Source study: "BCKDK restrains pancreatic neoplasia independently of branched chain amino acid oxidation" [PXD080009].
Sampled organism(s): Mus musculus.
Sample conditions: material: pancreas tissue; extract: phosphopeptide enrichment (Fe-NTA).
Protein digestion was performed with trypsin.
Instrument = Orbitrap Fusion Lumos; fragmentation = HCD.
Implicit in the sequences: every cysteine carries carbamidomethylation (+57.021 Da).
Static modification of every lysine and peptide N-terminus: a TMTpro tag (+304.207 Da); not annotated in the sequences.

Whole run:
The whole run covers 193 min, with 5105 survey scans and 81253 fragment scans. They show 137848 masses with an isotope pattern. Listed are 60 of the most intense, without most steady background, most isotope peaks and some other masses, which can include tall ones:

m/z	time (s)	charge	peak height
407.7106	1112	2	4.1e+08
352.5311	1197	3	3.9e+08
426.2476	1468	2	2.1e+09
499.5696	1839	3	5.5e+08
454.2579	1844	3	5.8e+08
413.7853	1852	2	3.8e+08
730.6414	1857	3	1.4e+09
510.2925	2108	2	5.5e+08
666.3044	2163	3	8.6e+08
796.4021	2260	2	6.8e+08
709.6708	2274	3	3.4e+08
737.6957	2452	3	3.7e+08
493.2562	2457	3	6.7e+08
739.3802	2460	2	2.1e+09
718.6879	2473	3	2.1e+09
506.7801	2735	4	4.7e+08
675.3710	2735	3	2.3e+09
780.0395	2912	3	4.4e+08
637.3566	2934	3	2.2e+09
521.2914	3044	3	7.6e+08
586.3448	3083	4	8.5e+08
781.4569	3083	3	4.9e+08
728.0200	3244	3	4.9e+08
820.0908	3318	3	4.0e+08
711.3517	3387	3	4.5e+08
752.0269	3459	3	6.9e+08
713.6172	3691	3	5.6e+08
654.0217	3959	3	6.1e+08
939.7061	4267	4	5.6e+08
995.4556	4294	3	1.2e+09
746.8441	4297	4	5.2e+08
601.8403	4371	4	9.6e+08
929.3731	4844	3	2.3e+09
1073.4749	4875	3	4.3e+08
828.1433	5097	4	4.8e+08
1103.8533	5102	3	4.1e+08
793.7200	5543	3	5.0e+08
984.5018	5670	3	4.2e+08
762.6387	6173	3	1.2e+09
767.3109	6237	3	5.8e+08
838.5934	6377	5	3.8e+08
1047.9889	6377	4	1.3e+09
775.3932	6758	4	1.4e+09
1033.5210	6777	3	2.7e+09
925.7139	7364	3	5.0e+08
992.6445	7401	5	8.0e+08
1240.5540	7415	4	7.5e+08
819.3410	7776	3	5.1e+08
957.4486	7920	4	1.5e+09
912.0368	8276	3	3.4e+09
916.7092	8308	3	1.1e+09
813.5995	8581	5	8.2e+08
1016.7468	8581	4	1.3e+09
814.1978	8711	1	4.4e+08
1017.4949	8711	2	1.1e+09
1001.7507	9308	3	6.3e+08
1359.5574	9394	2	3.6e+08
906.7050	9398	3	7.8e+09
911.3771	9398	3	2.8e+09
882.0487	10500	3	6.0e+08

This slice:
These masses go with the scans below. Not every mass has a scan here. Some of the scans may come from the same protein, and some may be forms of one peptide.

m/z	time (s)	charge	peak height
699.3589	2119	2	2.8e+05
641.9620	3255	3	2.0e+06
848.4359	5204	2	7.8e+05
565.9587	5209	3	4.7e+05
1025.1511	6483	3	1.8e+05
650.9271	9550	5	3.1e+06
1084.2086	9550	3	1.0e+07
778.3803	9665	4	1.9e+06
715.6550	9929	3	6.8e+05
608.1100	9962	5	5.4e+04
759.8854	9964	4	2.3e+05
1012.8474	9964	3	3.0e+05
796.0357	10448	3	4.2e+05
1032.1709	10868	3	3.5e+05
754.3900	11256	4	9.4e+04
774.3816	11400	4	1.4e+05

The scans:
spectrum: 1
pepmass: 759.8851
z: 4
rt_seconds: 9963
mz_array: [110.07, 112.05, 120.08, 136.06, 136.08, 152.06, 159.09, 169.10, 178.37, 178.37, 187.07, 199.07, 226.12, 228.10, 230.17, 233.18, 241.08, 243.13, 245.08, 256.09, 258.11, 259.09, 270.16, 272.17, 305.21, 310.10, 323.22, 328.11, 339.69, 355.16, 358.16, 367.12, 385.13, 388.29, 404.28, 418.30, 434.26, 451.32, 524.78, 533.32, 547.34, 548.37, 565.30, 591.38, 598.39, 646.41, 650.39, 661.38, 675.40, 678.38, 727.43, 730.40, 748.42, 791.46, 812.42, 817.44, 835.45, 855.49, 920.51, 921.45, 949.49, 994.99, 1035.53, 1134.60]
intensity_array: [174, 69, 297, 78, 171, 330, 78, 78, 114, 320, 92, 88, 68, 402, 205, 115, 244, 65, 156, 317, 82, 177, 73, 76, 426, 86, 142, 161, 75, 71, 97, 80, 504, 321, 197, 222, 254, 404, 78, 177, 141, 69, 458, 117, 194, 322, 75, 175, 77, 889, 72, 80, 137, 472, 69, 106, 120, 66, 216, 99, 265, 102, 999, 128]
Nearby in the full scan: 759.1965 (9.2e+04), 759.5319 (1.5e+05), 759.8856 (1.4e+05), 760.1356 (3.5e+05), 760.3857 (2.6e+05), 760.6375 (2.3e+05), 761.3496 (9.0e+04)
Rank 1: IEGGSSNVFSMFEQTQIQEFK and a sodium ion in place of a proton (+21.982 Da), position not fixed by the fragments
Match probability: 0.90
Other possibilities: none
Protein: Myosin regulatory light chain 2, ventricular/cardiac muscle isoform (Myl2, P51667)
Fragment ions: 305.21 -> intact tag | 451.32 -> y1 | 120.08 -> imm. F | 949.49 -> b7 | 418.30 -> b1 | 598.39 -> y2 | 661.38 -> b4 | 547.34 -> b2 | 748.42 -> b5 | 835.45 -> b6 | 817.44 -> b6-H2O | 994.99 -> y13^2 | 921.45 -> y12^2 | 730.40 -> b5-H2O | 727.43 -> y3 | 812.42 -> y10^2 | 855.49 -> y4

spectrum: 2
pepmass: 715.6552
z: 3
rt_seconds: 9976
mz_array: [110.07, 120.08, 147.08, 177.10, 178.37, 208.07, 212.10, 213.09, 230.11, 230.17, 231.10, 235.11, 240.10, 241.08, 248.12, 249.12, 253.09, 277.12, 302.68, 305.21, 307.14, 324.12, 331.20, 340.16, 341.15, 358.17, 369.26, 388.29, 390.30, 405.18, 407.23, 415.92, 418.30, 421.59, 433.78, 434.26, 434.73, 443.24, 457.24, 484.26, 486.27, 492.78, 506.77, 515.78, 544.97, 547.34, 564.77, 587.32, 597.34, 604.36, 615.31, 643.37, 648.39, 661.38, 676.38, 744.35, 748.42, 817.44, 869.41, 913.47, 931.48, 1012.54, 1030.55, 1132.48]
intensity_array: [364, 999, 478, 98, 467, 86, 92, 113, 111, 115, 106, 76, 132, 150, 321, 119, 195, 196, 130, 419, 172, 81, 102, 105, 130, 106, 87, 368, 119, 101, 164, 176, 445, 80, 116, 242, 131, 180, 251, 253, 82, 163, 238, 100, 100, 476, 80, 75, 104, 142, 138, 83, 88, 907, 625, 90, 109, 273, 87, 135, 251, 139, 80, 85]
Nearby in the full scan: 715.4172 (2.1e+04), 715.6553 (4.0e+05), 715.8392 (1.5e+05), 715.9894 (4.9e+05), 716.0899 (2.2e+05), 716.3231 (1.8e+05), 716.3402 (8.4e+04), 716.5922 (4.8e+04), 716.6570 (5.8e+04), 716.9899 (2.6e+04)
Compared with scan 1, the neutral mass is about 891.57 Da lighter. Recurring here: scan 1's b1, b2, b4 and b5.
Rank 1: IEGGSS[+79.9663]NVFSMFEQTQ
Match probability: 0.95
Other possibilities: none
Protein: Myosin regulatory light chain 2, ventricular/cardiac muscle isoform (Myl2, P51667)
Fragment ions: 120.08 -> imm. F | 661.38 -> b4 | 147.08 -> y1 | 547.34 -> b2 | 418.30 -> b1 | 305.21 -> intact tag | 248.12 -> y2 | 817.44 -> b6-H3PO4 | 931.48 -> b7-H3PO4 | 604.36 -> b3 | 390.30 -> a1 | 230.11 -> y2-H2O | 748.42 -> b5 | 358.17 -> y3-H2O | 231.10 -> y2-NH3 | 405.18 -> int(FEQ) | 643.37 -> b4-H2O | 1030.55 -> b8-H3PO4

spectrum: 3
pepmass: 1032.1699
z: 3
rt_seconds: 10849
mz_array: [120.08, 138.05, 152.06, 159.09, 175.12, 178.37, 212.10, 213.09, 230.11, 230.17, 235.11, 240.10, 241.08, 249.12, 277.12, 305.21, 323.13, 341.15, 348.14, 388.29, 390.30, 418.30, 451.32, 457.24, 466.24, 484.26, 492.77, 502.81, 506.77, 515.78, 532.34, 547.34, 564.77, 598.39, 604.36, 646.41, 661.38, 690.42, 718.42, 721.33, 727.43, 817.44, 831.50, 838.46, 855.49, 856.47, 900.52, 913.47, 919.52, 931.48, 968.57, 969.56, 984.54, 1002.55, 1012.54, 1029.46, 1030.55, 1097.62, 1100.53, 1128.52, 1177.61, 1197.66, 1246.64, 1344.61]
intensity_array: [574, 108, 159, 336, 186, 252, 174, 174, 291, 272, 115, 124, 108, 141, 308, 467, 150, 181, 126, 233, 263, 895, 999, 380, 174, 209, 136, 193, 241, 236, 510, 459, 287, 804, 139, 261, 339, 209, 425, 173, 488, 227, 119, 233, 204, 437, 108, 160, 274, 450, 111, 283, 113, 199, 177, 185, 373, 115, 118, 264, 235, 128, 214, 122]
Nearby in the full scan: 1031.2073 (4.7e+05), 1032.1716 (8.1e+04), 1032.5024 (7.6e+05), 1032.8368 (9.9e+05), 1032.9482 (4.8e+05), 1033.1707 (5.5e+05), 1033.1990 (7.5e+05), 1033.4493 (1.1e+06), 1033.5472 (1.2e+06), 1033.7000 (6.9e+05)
Compared with scan 2, this peptide measures about 949.54 Da heavier. Shared peaks include that scan's b1, b2, b3 and b4.
Rank 1: IEGGS[+79.9663]SNVFSMFEQTQIQEFK
Match probability: 0.65
Other possibilities: IEGGSS[+79.9663]NVFSMFEQTQIQEFK - 0.30
Too few site-determining ions to place the modification firmly.
Protein: Myosin regulatory light chain 2, ventricular/cardiac muscle isoform (Myl2, P51667)
Fragment ions under the best match: 451.32 -> y1 | 418.30 -> b1 | 598.39 -> y2 | 120.08 -> imm. F | 727.43 -> y3 | 305.21 -> intact tag | 547.34 -> b2 | 931.48 -> b7-H3PO4 | 1030.55 -> b8-H3PO4 | 661.38 -> b4 | 277.12 -> int(FE) | 230.11 -> int(QT) | 1128.52 -> b8 | 390.30 -> a1 | 1177.61 -> b9-H3PO4 | 838.46 -> y4-NH3 | 817.44 -> b6-H3PO4 | 855.49 -> y4 | 1029.46 -> b7 | 212.10 -> int(QT-H2O) | 249.12 -> int(FE-CO) | 604.36 -> b3 | 1344.61 -> b10-H2O | 1100.53 -> a8 | 235.11 -> int(FS) | 968.57 -> y5

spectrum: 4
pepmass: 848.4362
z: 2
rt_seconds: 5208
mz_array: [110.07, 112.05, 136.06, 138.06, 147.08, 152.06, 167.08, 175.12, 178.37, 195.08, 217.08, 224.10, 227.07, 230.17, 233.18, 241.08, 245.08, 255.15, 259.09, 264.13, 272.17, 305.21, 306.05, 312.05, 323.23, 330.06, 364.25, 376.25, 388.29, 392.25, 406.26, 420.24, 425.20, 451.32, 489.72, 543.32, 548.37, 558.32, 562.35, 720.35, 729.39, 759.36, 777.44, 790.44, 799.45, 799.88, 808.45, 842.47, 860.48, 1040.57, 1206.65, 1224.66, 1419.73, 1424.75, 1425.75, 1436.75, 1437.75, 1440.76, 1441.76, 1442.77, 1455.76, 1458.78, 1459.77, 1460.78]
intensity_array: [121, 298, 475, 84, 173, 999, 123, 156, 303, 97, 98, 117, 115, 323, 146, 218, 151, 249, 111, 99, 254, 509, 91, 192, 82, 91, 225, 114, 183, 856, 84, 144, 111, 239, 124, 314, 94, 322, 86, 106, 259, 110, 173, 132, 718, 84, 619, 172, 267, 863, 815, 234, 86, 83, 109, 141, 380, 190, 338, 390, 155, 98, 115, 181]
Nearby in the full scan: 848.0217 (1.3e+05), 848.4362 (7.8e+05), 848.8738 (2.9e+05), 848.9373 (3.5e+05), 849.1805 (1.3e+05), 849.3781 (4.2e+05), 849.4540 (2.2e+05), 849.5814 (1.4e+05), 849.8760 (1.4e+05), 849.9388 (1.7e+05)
Rank 1: SPS[+79.9663]PTLGESLAPR
Match probability: 0.98
Other possibilities: none
Protein: Pleckstrin homology-like domain family B member 1 (Phldb1, Q6PDH0)
Fragment ions: 1040.57 -> y10 | 392.25 -> b1 | 1206.65 -> y12-H3PO4 | 799.45 -> parent-H3PO4^2 | 305.21 -> intact tag | 558.32 -> b3-H3PO4 | 543.32 -> y5 | 729.39 -> y7 | 272.17 -> y2 | 255.15 -> y2-NH3 | 364.25 -> a1 | 842.47 -> y8 | 175.12 -> y1

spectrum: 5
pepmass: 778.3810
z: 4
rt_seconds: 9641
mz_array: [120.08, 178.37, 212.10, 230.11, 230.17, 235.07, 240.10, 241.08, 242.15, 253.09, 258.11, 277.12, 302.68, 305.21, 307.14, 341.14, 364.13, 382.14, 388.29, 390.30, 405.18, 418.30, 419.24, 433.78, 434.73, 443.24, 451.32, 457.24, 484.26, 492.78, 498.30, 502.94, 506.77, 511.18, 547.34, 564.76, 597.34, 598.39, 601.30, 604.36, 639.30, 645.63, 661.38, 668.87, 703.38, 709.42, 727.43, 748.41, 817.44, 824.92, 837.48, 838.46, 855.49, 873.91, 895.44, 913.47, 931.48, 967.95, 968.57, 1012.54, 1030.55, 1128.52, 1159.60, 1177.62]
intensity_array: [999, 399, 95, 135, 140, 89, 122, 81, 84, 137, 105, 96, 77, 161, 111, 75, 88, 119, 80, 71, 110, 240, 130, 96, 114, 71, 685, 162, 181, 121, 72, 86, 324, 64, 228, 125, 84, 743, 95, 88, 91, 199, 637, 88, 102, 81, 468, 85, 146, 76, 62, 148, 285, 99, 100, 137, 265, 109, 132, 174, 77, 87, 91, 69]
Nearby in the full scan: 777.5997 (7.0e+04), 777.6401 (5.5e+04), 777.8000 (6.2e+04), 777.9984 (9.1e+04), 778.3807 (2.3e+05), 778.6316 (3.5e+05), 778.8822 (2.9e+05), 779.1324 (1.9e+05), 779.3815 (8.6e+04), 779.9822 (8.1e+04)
Against scan 2, the neutral mass is about 965.55 Da heavier. Shared peaks include scan 2's b1, b2, b3, b4 and b5.
Rank 1: IEGGSS[+79.9663]NVFSM[+15.9949]FEQTQIQEFK
Match probability: 0.95
Other possibilities: none
Protein: Myosin regulatory light chain 2, ventricular/cardiac muscle isoform (Myl2, P51667)
Fragment ions: 120.08 -> imm. F | 598.39 -> y2 | 451.32 -> y1 | 661.38 -> b4 | 727.43 -> y3 | 855.49 -> y4 | 931.48 -> b7-H3PO4 | 418.30 -> b1 | 547.34 -> b2 | 305.21 -> intact tag | 838.46 -> y4-NH3 | 817.44 -> b6-H3PO4 | 230.11 -> int(QT) | 968.57 -> y5 | 419.24 -> y4-H2O^2 | 240.10 -> int(EQ-H2O) | 382.14 -> int(FSM[+15.9949]) | 405.18 -> int(FEQ) | 258.11 -> int(EQ) | 277.12 -> int(FE) | 212.10 -> int(QT-H2O) | 235.07 -> int(SM[+15.9949]) | 604.36 -> b3 | 364.13 -> int(FSM[+15.9949]-H2O) | 1128.52 -> b8 | 748.41 -> b5 | 242.15 -> int(QI) | 709.42 -> y3-H2O | 1030.55 -> b8-H3PO4 | 390.30 -> a1 | 1177.62 -> b9-H3PO4 | 511.18 -> int(SM[+15.9949]FE) | 837.48 -> y4-H2O

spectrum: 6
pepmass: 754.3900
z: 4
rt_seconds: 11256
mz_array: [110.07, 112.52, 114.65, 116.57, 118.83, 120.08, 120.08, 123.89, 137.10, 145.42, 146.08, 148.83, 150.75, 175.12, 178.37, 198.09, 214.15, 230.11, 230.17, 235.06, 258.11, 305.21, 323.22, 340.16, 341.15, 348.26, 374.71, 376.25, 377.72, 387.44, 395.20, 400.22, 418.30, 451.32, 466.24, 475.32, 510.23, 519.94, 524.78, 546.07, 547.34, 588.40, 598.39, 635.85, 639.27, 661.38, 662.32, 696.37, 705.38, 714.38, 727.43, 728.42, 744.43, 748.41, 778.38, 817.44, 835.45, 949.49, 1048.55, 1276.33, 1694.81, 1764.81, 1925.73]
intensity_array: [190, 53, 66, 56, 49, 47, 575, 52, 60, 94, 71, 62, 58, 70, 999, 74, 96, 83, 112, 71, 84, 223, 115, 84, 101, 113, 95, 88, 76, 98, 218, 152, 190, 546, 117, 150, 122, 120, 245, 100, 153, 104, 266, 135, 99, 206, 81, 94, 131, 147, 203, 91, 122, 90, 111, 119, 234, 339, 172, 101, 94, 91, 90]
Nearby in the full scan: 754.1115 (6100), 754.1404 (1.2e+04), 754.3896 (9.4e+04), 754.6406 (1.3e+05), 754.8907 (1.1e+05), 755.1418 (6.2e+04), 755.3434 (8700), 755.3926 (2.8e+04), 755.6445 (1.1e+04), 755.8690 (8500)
Relative to scan 1, the neutral mass is about 21.98 Da lighter. Recurring here: that scan's b2, b4, b5, b6, b7, y1, y2 and y3.
Rank 1: IEGGSSNVFSMFEQTQIQEFK
Match probability: 0.99
Other possibilities: none
Protein: Myosin regulatory light chain 2, ventricular/cardiac muscle isoform (Myl2, P51667)
Fragment ions: 120.08 -> imm. F | 451.32 -> y1 | 949.49 -> b7 | 598.39 -> y2 | 835.45 -> b6 | 305.21 -> intact tag | 661.38 -> b4 | 727.43 -> y3 | 418.30 -> b1 | 1048.55 -> b8 | 547.34 -> b2 | 817.44 -> b6-H2O | 748.41 -> b5

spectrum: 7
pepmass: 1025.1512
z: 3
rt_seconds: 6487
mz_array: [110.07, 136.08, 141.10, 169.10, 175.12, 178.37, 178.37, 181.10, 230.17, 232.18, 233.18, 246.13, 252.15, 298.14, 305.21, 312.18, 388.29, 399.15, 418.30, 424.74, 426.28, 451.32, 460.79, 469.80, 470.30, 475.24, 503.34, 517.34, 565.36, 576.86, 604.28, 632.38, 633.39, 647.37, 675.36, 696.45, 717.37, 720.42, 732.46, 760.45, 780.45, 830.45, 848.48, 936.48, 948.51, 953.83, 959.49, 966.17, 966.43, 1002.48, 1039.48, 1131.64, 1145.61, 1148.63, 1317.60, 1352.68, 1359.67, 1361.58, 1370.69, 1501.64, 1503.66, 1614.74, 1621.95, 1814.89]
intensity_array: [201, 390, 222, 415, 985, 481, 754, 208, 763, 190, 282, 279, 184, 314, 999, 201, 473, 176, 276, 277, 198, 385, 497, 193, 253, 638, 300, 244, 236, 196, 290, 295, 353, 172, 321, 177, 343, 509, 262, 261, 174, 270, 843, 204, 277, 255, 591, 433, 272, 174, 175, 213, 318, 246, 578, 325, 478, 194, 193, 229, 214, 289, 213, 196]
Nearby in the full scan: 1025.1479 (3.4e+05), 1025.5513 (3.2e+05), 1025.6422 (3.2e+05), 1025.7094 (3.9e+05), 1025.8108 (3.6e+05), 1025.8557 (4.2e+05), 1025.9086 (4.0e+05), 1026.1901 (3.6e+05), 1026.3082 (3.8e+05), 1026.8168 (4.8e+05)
Rank 1: KNS[+79.9663]ITEIS[+79.9663]DNEDELLEYHR
Match probability: 0.98
Other possibilities: none
Protein: Pleckstrin homology-like domain family B member 1 (Phldb1, Q6PDH0)
Fragment ions: 305.21 -> intact tag | 175.12 -> y1 | 475.24 -> y3 | 959.49 -> y7 | 1317.60 -> y10 | 460.79 -> b3-H3PO4^2 | 136.08 -> imm. Y | 717.37 -> y5 | 632.38 -> b6-H3PO4^2 | 604.28 -> y4 | 1614.74 -> y13-H3PO4 | 830.45 -> y6 | 517.34 -> b4-H3PO4^2 | 1501.64 -> y12-H3PO4 | 1131.64 -> b4 | 110.07 -> imm. H | 312.18 -> y2 | 426.28 -> b2^2

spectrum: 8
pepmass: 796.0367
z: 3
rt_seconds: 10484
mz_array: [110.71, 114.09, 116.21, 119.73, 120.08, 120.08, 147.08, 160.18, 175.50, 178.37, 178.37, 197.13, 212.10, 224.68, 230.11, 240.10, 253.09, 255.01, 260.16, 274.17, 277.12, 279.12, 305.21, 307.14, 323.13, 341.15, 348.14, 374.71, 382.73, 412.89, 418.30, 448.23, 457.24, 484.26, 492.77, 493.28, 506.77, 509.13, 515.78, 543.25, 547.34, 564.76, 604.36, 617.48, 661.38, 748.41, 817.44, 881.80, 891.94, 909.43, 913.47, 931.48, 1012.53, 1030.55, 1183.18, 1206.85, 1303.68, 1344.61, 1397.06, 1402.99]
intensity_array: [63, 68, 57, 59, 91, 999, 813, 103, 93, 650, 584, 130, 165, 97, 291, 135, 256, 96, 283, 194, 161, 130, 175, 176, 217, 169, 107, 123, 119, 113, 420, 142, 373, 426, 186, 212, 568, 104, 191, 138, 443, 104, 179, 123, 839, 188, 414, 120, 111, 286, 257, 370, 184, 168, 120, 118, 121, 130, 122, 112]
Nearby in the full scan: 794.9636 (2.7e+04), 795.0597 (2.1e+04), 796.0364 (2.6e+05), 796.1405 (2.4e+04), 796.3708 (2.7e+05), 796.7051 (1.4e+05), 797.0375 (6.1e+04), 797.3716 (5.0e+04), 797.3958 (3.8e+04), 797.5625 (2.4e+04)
Compared with scan 2, this peptide measures about 241.14 Da heavier. The peaks in common include scan 2's b1, b2, b3, b4, b5 and y1.
Rank 1: IEGGSS[+79.9663]NVFSMFEQTQIQ
Match probability: 0.90
Other possibilities: none
Protein: Myosin regulatory light chain 2, ventricular/cardiac muscle isoform (Myl2, P51667)
Fragment ions: 120.08 -> imm. F | 661.38 -> b4 | 147.08 -> y1 | 547.34 -> b2 | 418.30 -> b1 | 817.44 -> b6-H3PO4 | 931.48 -> b7-H3PO4 | 260.16 -> y2 | 748.41 -> b5 | 604.36 -> b3 | 305.21 -> intact tag | 1030.55 -> b8-H3PO4 | 1344.61 -> b10-H2O

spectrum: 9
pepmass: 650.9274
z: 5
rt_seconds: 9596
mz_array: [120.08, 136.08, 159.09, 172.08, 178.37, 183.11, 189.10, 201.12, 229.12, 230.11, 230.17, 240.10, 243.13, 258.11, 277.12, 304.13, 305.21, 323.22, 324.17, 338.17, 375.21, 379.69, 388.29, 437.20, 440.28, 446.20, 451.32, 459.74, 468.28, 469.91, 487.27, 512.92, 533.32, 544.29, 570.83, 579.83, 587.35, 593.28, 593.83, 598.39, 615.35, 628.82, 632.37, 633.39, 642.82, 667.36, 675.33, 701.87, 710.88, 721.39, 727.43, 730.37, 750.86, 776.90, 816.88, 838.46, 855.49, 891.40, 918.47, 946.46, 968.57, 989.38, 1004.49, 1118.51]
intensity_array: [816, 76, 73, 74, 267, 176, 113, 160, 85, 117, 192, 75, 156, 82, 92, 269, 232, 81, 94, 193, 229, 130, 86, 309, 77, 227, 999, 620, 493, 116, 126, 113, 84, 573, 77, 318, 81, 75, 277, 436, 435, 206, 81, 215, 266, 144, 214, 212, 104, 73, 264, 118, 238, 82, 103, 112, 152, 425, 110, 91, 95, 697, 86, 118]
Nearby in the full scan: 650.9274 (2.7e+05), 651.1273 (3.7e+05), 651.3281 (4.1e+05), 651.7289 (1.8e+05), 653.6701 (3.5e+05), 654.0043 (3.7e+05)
Rank 1: RIEGGSS[+79.9663]NVFSMFEQTQIQEFK
Match probability: 0.50
Other possibilities: RIEGGS[+79.9663]SNVFSMFEQTQIQEFK - 0.40
Too few site-determining ions to place the modification firmly.
Protein: Myosin regulatory light chain 2, ventricular/cardiac muscle isoform (Myl2, P51667)
Fragment ions under the best match: 451.32 -> y1 | 120.08 -> imm. F | 544.29 -> b8-H3PO4^2 | 598.39 -> y2 | 593.83 -> b9-H3PO4^2 | 642.82 -> b9^2 | 727.43 -> y3 | 750.86 -> b11-H2O^2 | 305.21 -> intact tag | 855.49 -> y4 | 667.36 -> b10-H3PO4^2 | 487.27 -> b7-H3PO4^2 | 838.46 -> y4-NH3 | 710.88 -> b11-H3PO4^2 | 968.57 -> y5 | 593.28 -> b8^2

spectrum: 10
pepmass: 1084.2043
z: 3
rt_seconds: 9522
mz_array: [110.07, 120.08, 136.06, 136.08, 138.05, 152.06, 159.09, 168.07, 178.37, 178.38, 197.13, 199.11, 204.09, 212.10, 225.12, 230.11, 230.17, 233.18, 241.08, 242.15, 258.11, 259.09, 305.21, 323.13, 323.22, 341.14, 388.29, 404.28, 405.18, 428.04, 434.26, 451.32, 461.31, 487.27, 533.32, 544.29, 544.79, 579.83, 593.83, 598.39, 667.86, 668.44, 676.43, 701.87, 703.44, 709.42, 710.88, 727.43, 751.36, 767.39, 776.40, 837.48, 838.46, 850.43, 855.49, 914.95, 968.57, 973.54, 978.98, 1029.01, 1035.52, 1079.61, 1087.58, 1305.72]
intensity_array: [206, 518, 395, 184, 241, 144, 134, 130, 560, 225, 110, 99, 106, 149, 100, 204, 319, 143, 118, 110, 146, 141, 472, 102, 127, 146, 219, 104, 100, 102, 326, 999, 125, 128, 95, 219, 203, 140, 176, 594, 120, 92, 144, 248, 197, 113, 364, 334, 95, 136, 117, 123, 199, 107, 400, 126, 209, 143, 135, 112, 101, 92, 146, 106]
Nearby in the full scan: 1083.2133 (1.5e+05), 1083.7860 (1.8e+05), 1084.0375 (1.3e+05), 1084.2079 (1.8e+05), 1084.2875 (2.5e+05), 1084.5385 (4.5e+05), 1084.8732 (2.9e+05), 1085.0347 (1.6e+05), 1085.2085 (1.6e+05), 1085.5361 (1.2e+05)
Against scan 5, the neutral mass is about 140.10 Da heavier. Recurring here: that scan's y1, y2, y3, y4 and y5.
Rank 1: RIEGGSS[+79.9663]NVFSMFEQTQIQEFK
Match probability: 0.75
Other possibilities: RIEGGS[+79.9663]SNVFSMFEQTQIQEFK - 0.25
Too few site-determining ions to place the modification firmly.
Protein: Myosin regulatory light chain 2, ventricular/cardiac muscle isoform (Myl2, P51667)
Fragment ions under the best match: 451.32 -> y1 | 598.39 -> y2 | 120.08 -> imm. F | 305.21 -> intact tag | 855.49 -> y4 | 710.88 -> b11-H3PO4^2 | 727.43 -> y3 | 544.29 -> b8-H3PO4^2 | 968.57 -> y5 | 230.11 -> int(QT) | 838.46 -> y4-NH3 | 703.44 -> b3 | 593.83 -> b9-H3PO4^2 | 212.10 -> int(QT-H2O) | 258.11 -> int(EQ) | 1087.58 -> b8-H3PO4 | 973.54 -> b7-H3PO4 | 487.27 -> b7-H3PO4^2 | 461.31 -> b1 | 837.48 -> y4-H2O | 776.40 -> b12-H3PO4^2 | 709.42 -> y3-H2O | 1029.01 -> b16-H3PO4^2 | 242.15 -> int(QI) | 405.18 -> int(FEQ) | 751.36 -> b11-NH3^2 | 1079.61 -> y6-NH3

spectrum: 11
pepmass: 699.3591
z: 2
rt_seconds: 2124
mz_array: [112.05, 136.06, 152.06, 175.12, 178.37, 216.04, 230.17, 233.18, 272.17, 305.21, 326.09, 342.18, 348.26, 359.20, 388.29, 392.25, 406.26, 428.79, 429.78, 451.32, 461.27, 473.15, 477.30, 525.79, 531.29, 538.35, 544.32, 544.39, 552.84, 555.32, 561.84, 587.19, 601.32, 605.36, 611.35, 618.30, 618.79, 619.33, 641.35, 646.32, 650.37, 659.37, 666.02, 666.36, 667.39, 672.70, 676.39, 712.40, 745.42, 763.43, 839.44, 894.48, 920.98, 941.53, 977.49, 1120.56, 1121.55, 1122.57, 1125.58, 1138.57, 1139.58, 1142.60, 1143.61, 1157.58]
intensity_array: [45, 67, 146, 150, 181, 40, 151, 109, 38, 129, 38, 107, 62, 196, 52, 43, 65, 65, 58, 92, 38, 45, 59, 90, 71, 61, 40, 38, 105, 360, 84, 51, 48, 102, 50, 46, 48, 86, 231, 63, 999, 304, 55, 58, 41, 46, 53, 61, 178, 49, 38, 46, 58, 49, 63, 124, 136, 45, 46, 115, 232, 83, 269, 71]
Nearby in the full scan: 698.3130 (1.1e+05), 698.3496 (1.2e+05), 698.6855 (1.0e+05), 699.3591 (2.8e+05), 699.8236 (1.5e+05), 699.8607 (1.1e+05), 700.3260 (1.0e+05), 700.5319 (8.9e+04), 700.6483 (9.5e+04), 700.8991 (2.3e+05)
Rank 1: TAQAS[+79.9663]PVPSR
Match probability: 0.99
Other possibilities: none
Protein: Centriole and centriolar satellite protein OFD1 (Ofd1, Q80Z25)
Fragment ions: 650.37 -> parent-H3PO4^2 | 555.32 -> y5 | 659.37 -> b4-NH3 | 359.20 -> y3 | 745.42 -> b5-H3PO4 | 175.12 -> y1 | 305.21 -> intact tag | 342.18 -> y3-NH3 | 605.36 -> b3 | 406.26 -> b1 | 477.30 -> b2 | 676.39 -> b4 | 941.53 -> b7-H3PO4 | 894.48 -> y9-H3PO4

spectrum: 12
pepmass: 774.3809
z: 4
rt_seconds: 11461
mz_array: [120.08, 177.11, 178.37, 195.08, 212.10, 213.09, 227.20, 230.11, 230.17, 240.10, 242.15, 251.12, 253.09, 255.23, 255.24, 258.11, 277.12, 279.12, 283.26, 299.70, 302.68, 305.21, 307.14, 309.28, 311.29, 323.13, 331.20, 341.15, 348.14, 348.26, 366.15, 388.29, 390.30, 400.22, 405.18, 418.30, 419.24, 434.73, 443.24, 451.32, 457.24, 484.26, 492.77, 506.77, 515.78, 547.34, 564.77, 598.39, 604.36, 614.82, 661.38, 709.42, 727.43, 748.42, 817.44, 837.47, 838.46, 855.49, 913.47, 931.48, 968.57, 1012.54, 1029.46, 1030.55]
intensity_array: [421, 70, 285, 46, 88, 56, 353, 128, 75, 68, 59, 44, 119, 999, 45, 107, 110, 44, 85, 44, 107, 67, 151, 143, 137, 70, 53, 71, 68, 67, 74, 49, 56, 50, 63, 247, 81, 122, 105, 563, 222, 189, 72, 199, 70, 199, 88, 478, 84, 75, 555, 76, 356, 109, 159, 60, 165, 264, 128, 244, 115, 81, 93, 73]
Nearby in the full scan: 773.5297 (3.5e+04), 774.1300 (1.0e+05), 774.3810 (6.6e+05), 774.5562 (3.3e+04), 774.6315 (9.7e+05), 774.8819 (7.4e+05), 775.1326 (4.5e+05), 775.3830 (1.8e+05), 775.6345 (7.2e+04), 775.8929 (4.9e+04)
Relative to scan 5, this peptide measures about 16.00 Da lighter. Shared peaks include scan 5's b3, b4, b5, y1, y2, y3, y4 and y5.
Rank 1: IEGGSS[+79.9663]NVFSMFEQTQIQEFK
Match probability: 0.90
Other possibilities: IEGGS[+79.9663]SNVFSMFEQTQIQEFK - 0.05
Too few site-determining ions to place the modification firmly.
Protein: Myosin regulatory light chain 2, ventricular/cardiac muscle isoform (Myl2, P51667)
Fragment ions under the best match: 451.32 -> y1 | 661.38 -> b4 | 598.39 -> y2 | 120.08 -> imm. F | 727.43 -> y3 | 855.49 -> y4 | 418.30 -> b1 | 931.48 -> b7-H3PO4 | 547.34 -> b2 | 838.46 -> y4-NH3 | 817.44 -> b6-H3PO4 | 230.11 -> int(QT) | 968.57 -> y5 | 277.12 -> int(FE) | 748.42 -> b5 | 258.11 -> int(EQ) | 1029.46 -> b7 | 212.10 -> int(QT-H2O) | 604.36 -> b3 | 419.24 -> y4-H2O^2 | 709.42 -> y3-H2O | 366.15 -> int(FSM) | 1030.55 -> b8-H3PO4 | 240.10 -> int(EQ-H2O) | 348.14 -> int(FSM-H2O) | 305.21 -> intact tag | 405.18 -> int(FEQ) | 837.47 -> y4-H2O | 242.15 -> int(QI) | 390.30 -> a1 | 299.70 -> y2^2 | 251.12 -> int(MF-CO) | 279.12 -> int(MF)

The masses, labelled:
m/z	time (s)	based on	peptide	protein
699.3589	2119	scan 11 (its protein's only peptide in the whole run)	TAQAS[+79.9663]PVPSR	Ofd1 (rests on one peptide)
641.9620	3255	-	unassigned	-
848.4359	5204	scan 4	SPS[+79.9663]PTLGESLAPR	Phldb1
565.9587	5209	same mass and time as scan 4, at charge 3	SPS[+79.9663]PTLGESLAPR	Phldb1
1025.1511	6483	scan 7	KNS[+79.9663]ITEIS[+79.9663]DNEDELLEYHR	Phldb1
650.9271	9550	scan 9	RIEGGSS[+79.9663]NVFSMFEQTQIQEFK (site uncertain)	Myl2
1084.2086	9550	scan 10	RIEGGSS[+79.9663]NVFSMFEQTQIQEFK (site uncertain)	Myl2
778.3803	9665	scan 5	IEGGSS[+79.9663]NVFSM[+15.9949]FEQTQIQEFK	Myl2
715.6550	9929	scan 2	IEGGSS[+79.9663]NVFSMFEQTQ	Myl2
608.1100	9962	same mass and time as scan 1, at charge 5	IEGGSSNVFSMFEQTQIQEFK and a sodium ion in place of a proton (+21.982 Da), position not fixed by the fragments	Myl2
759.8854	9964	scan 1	IEGGSSNVFSMFEQTQIQEFK + a sodium ion in place of a proton (+21.982 Da) (site open)	Myl2
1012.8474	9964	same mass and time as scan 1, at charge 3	IEGGSSNVFSMFEQTQIQEFK + a sodium ion in place of a proton (+21.982 Da) (site open)	Myl2
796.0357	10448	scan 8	IEGGSS[+79.9663]NVFSMFEQTQIQ	Myl2
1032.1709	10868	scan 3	IEGGS[+79.9663]SNVFSMFEQTQIQEFK (site uncertain)	Myl2
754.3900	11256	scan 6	IEGGSSNVFSMFEQTQIQEFK	Myl2
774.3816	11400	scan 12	IEGGSS[+79.9663]NVFSMFEQTQIQEFK (site uncertain)	Myl2

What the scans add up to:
- Scans 1, 2, 3, 5, 6, 8, 9, 10 and 12: 4 peptides of Myosin regulatory light chain 2, ventricular/cardiac muscle isoform (Myl2, P51667). These scans cover residues 9-30 of its 166 residues.
- Scans 4 and 7: 2 peptides of Pleckstrin homology-like domain family B member 1 (Phldb1, Q6PDH0). These scans cover residues 520-532 and 578-596 of its 1371 residues.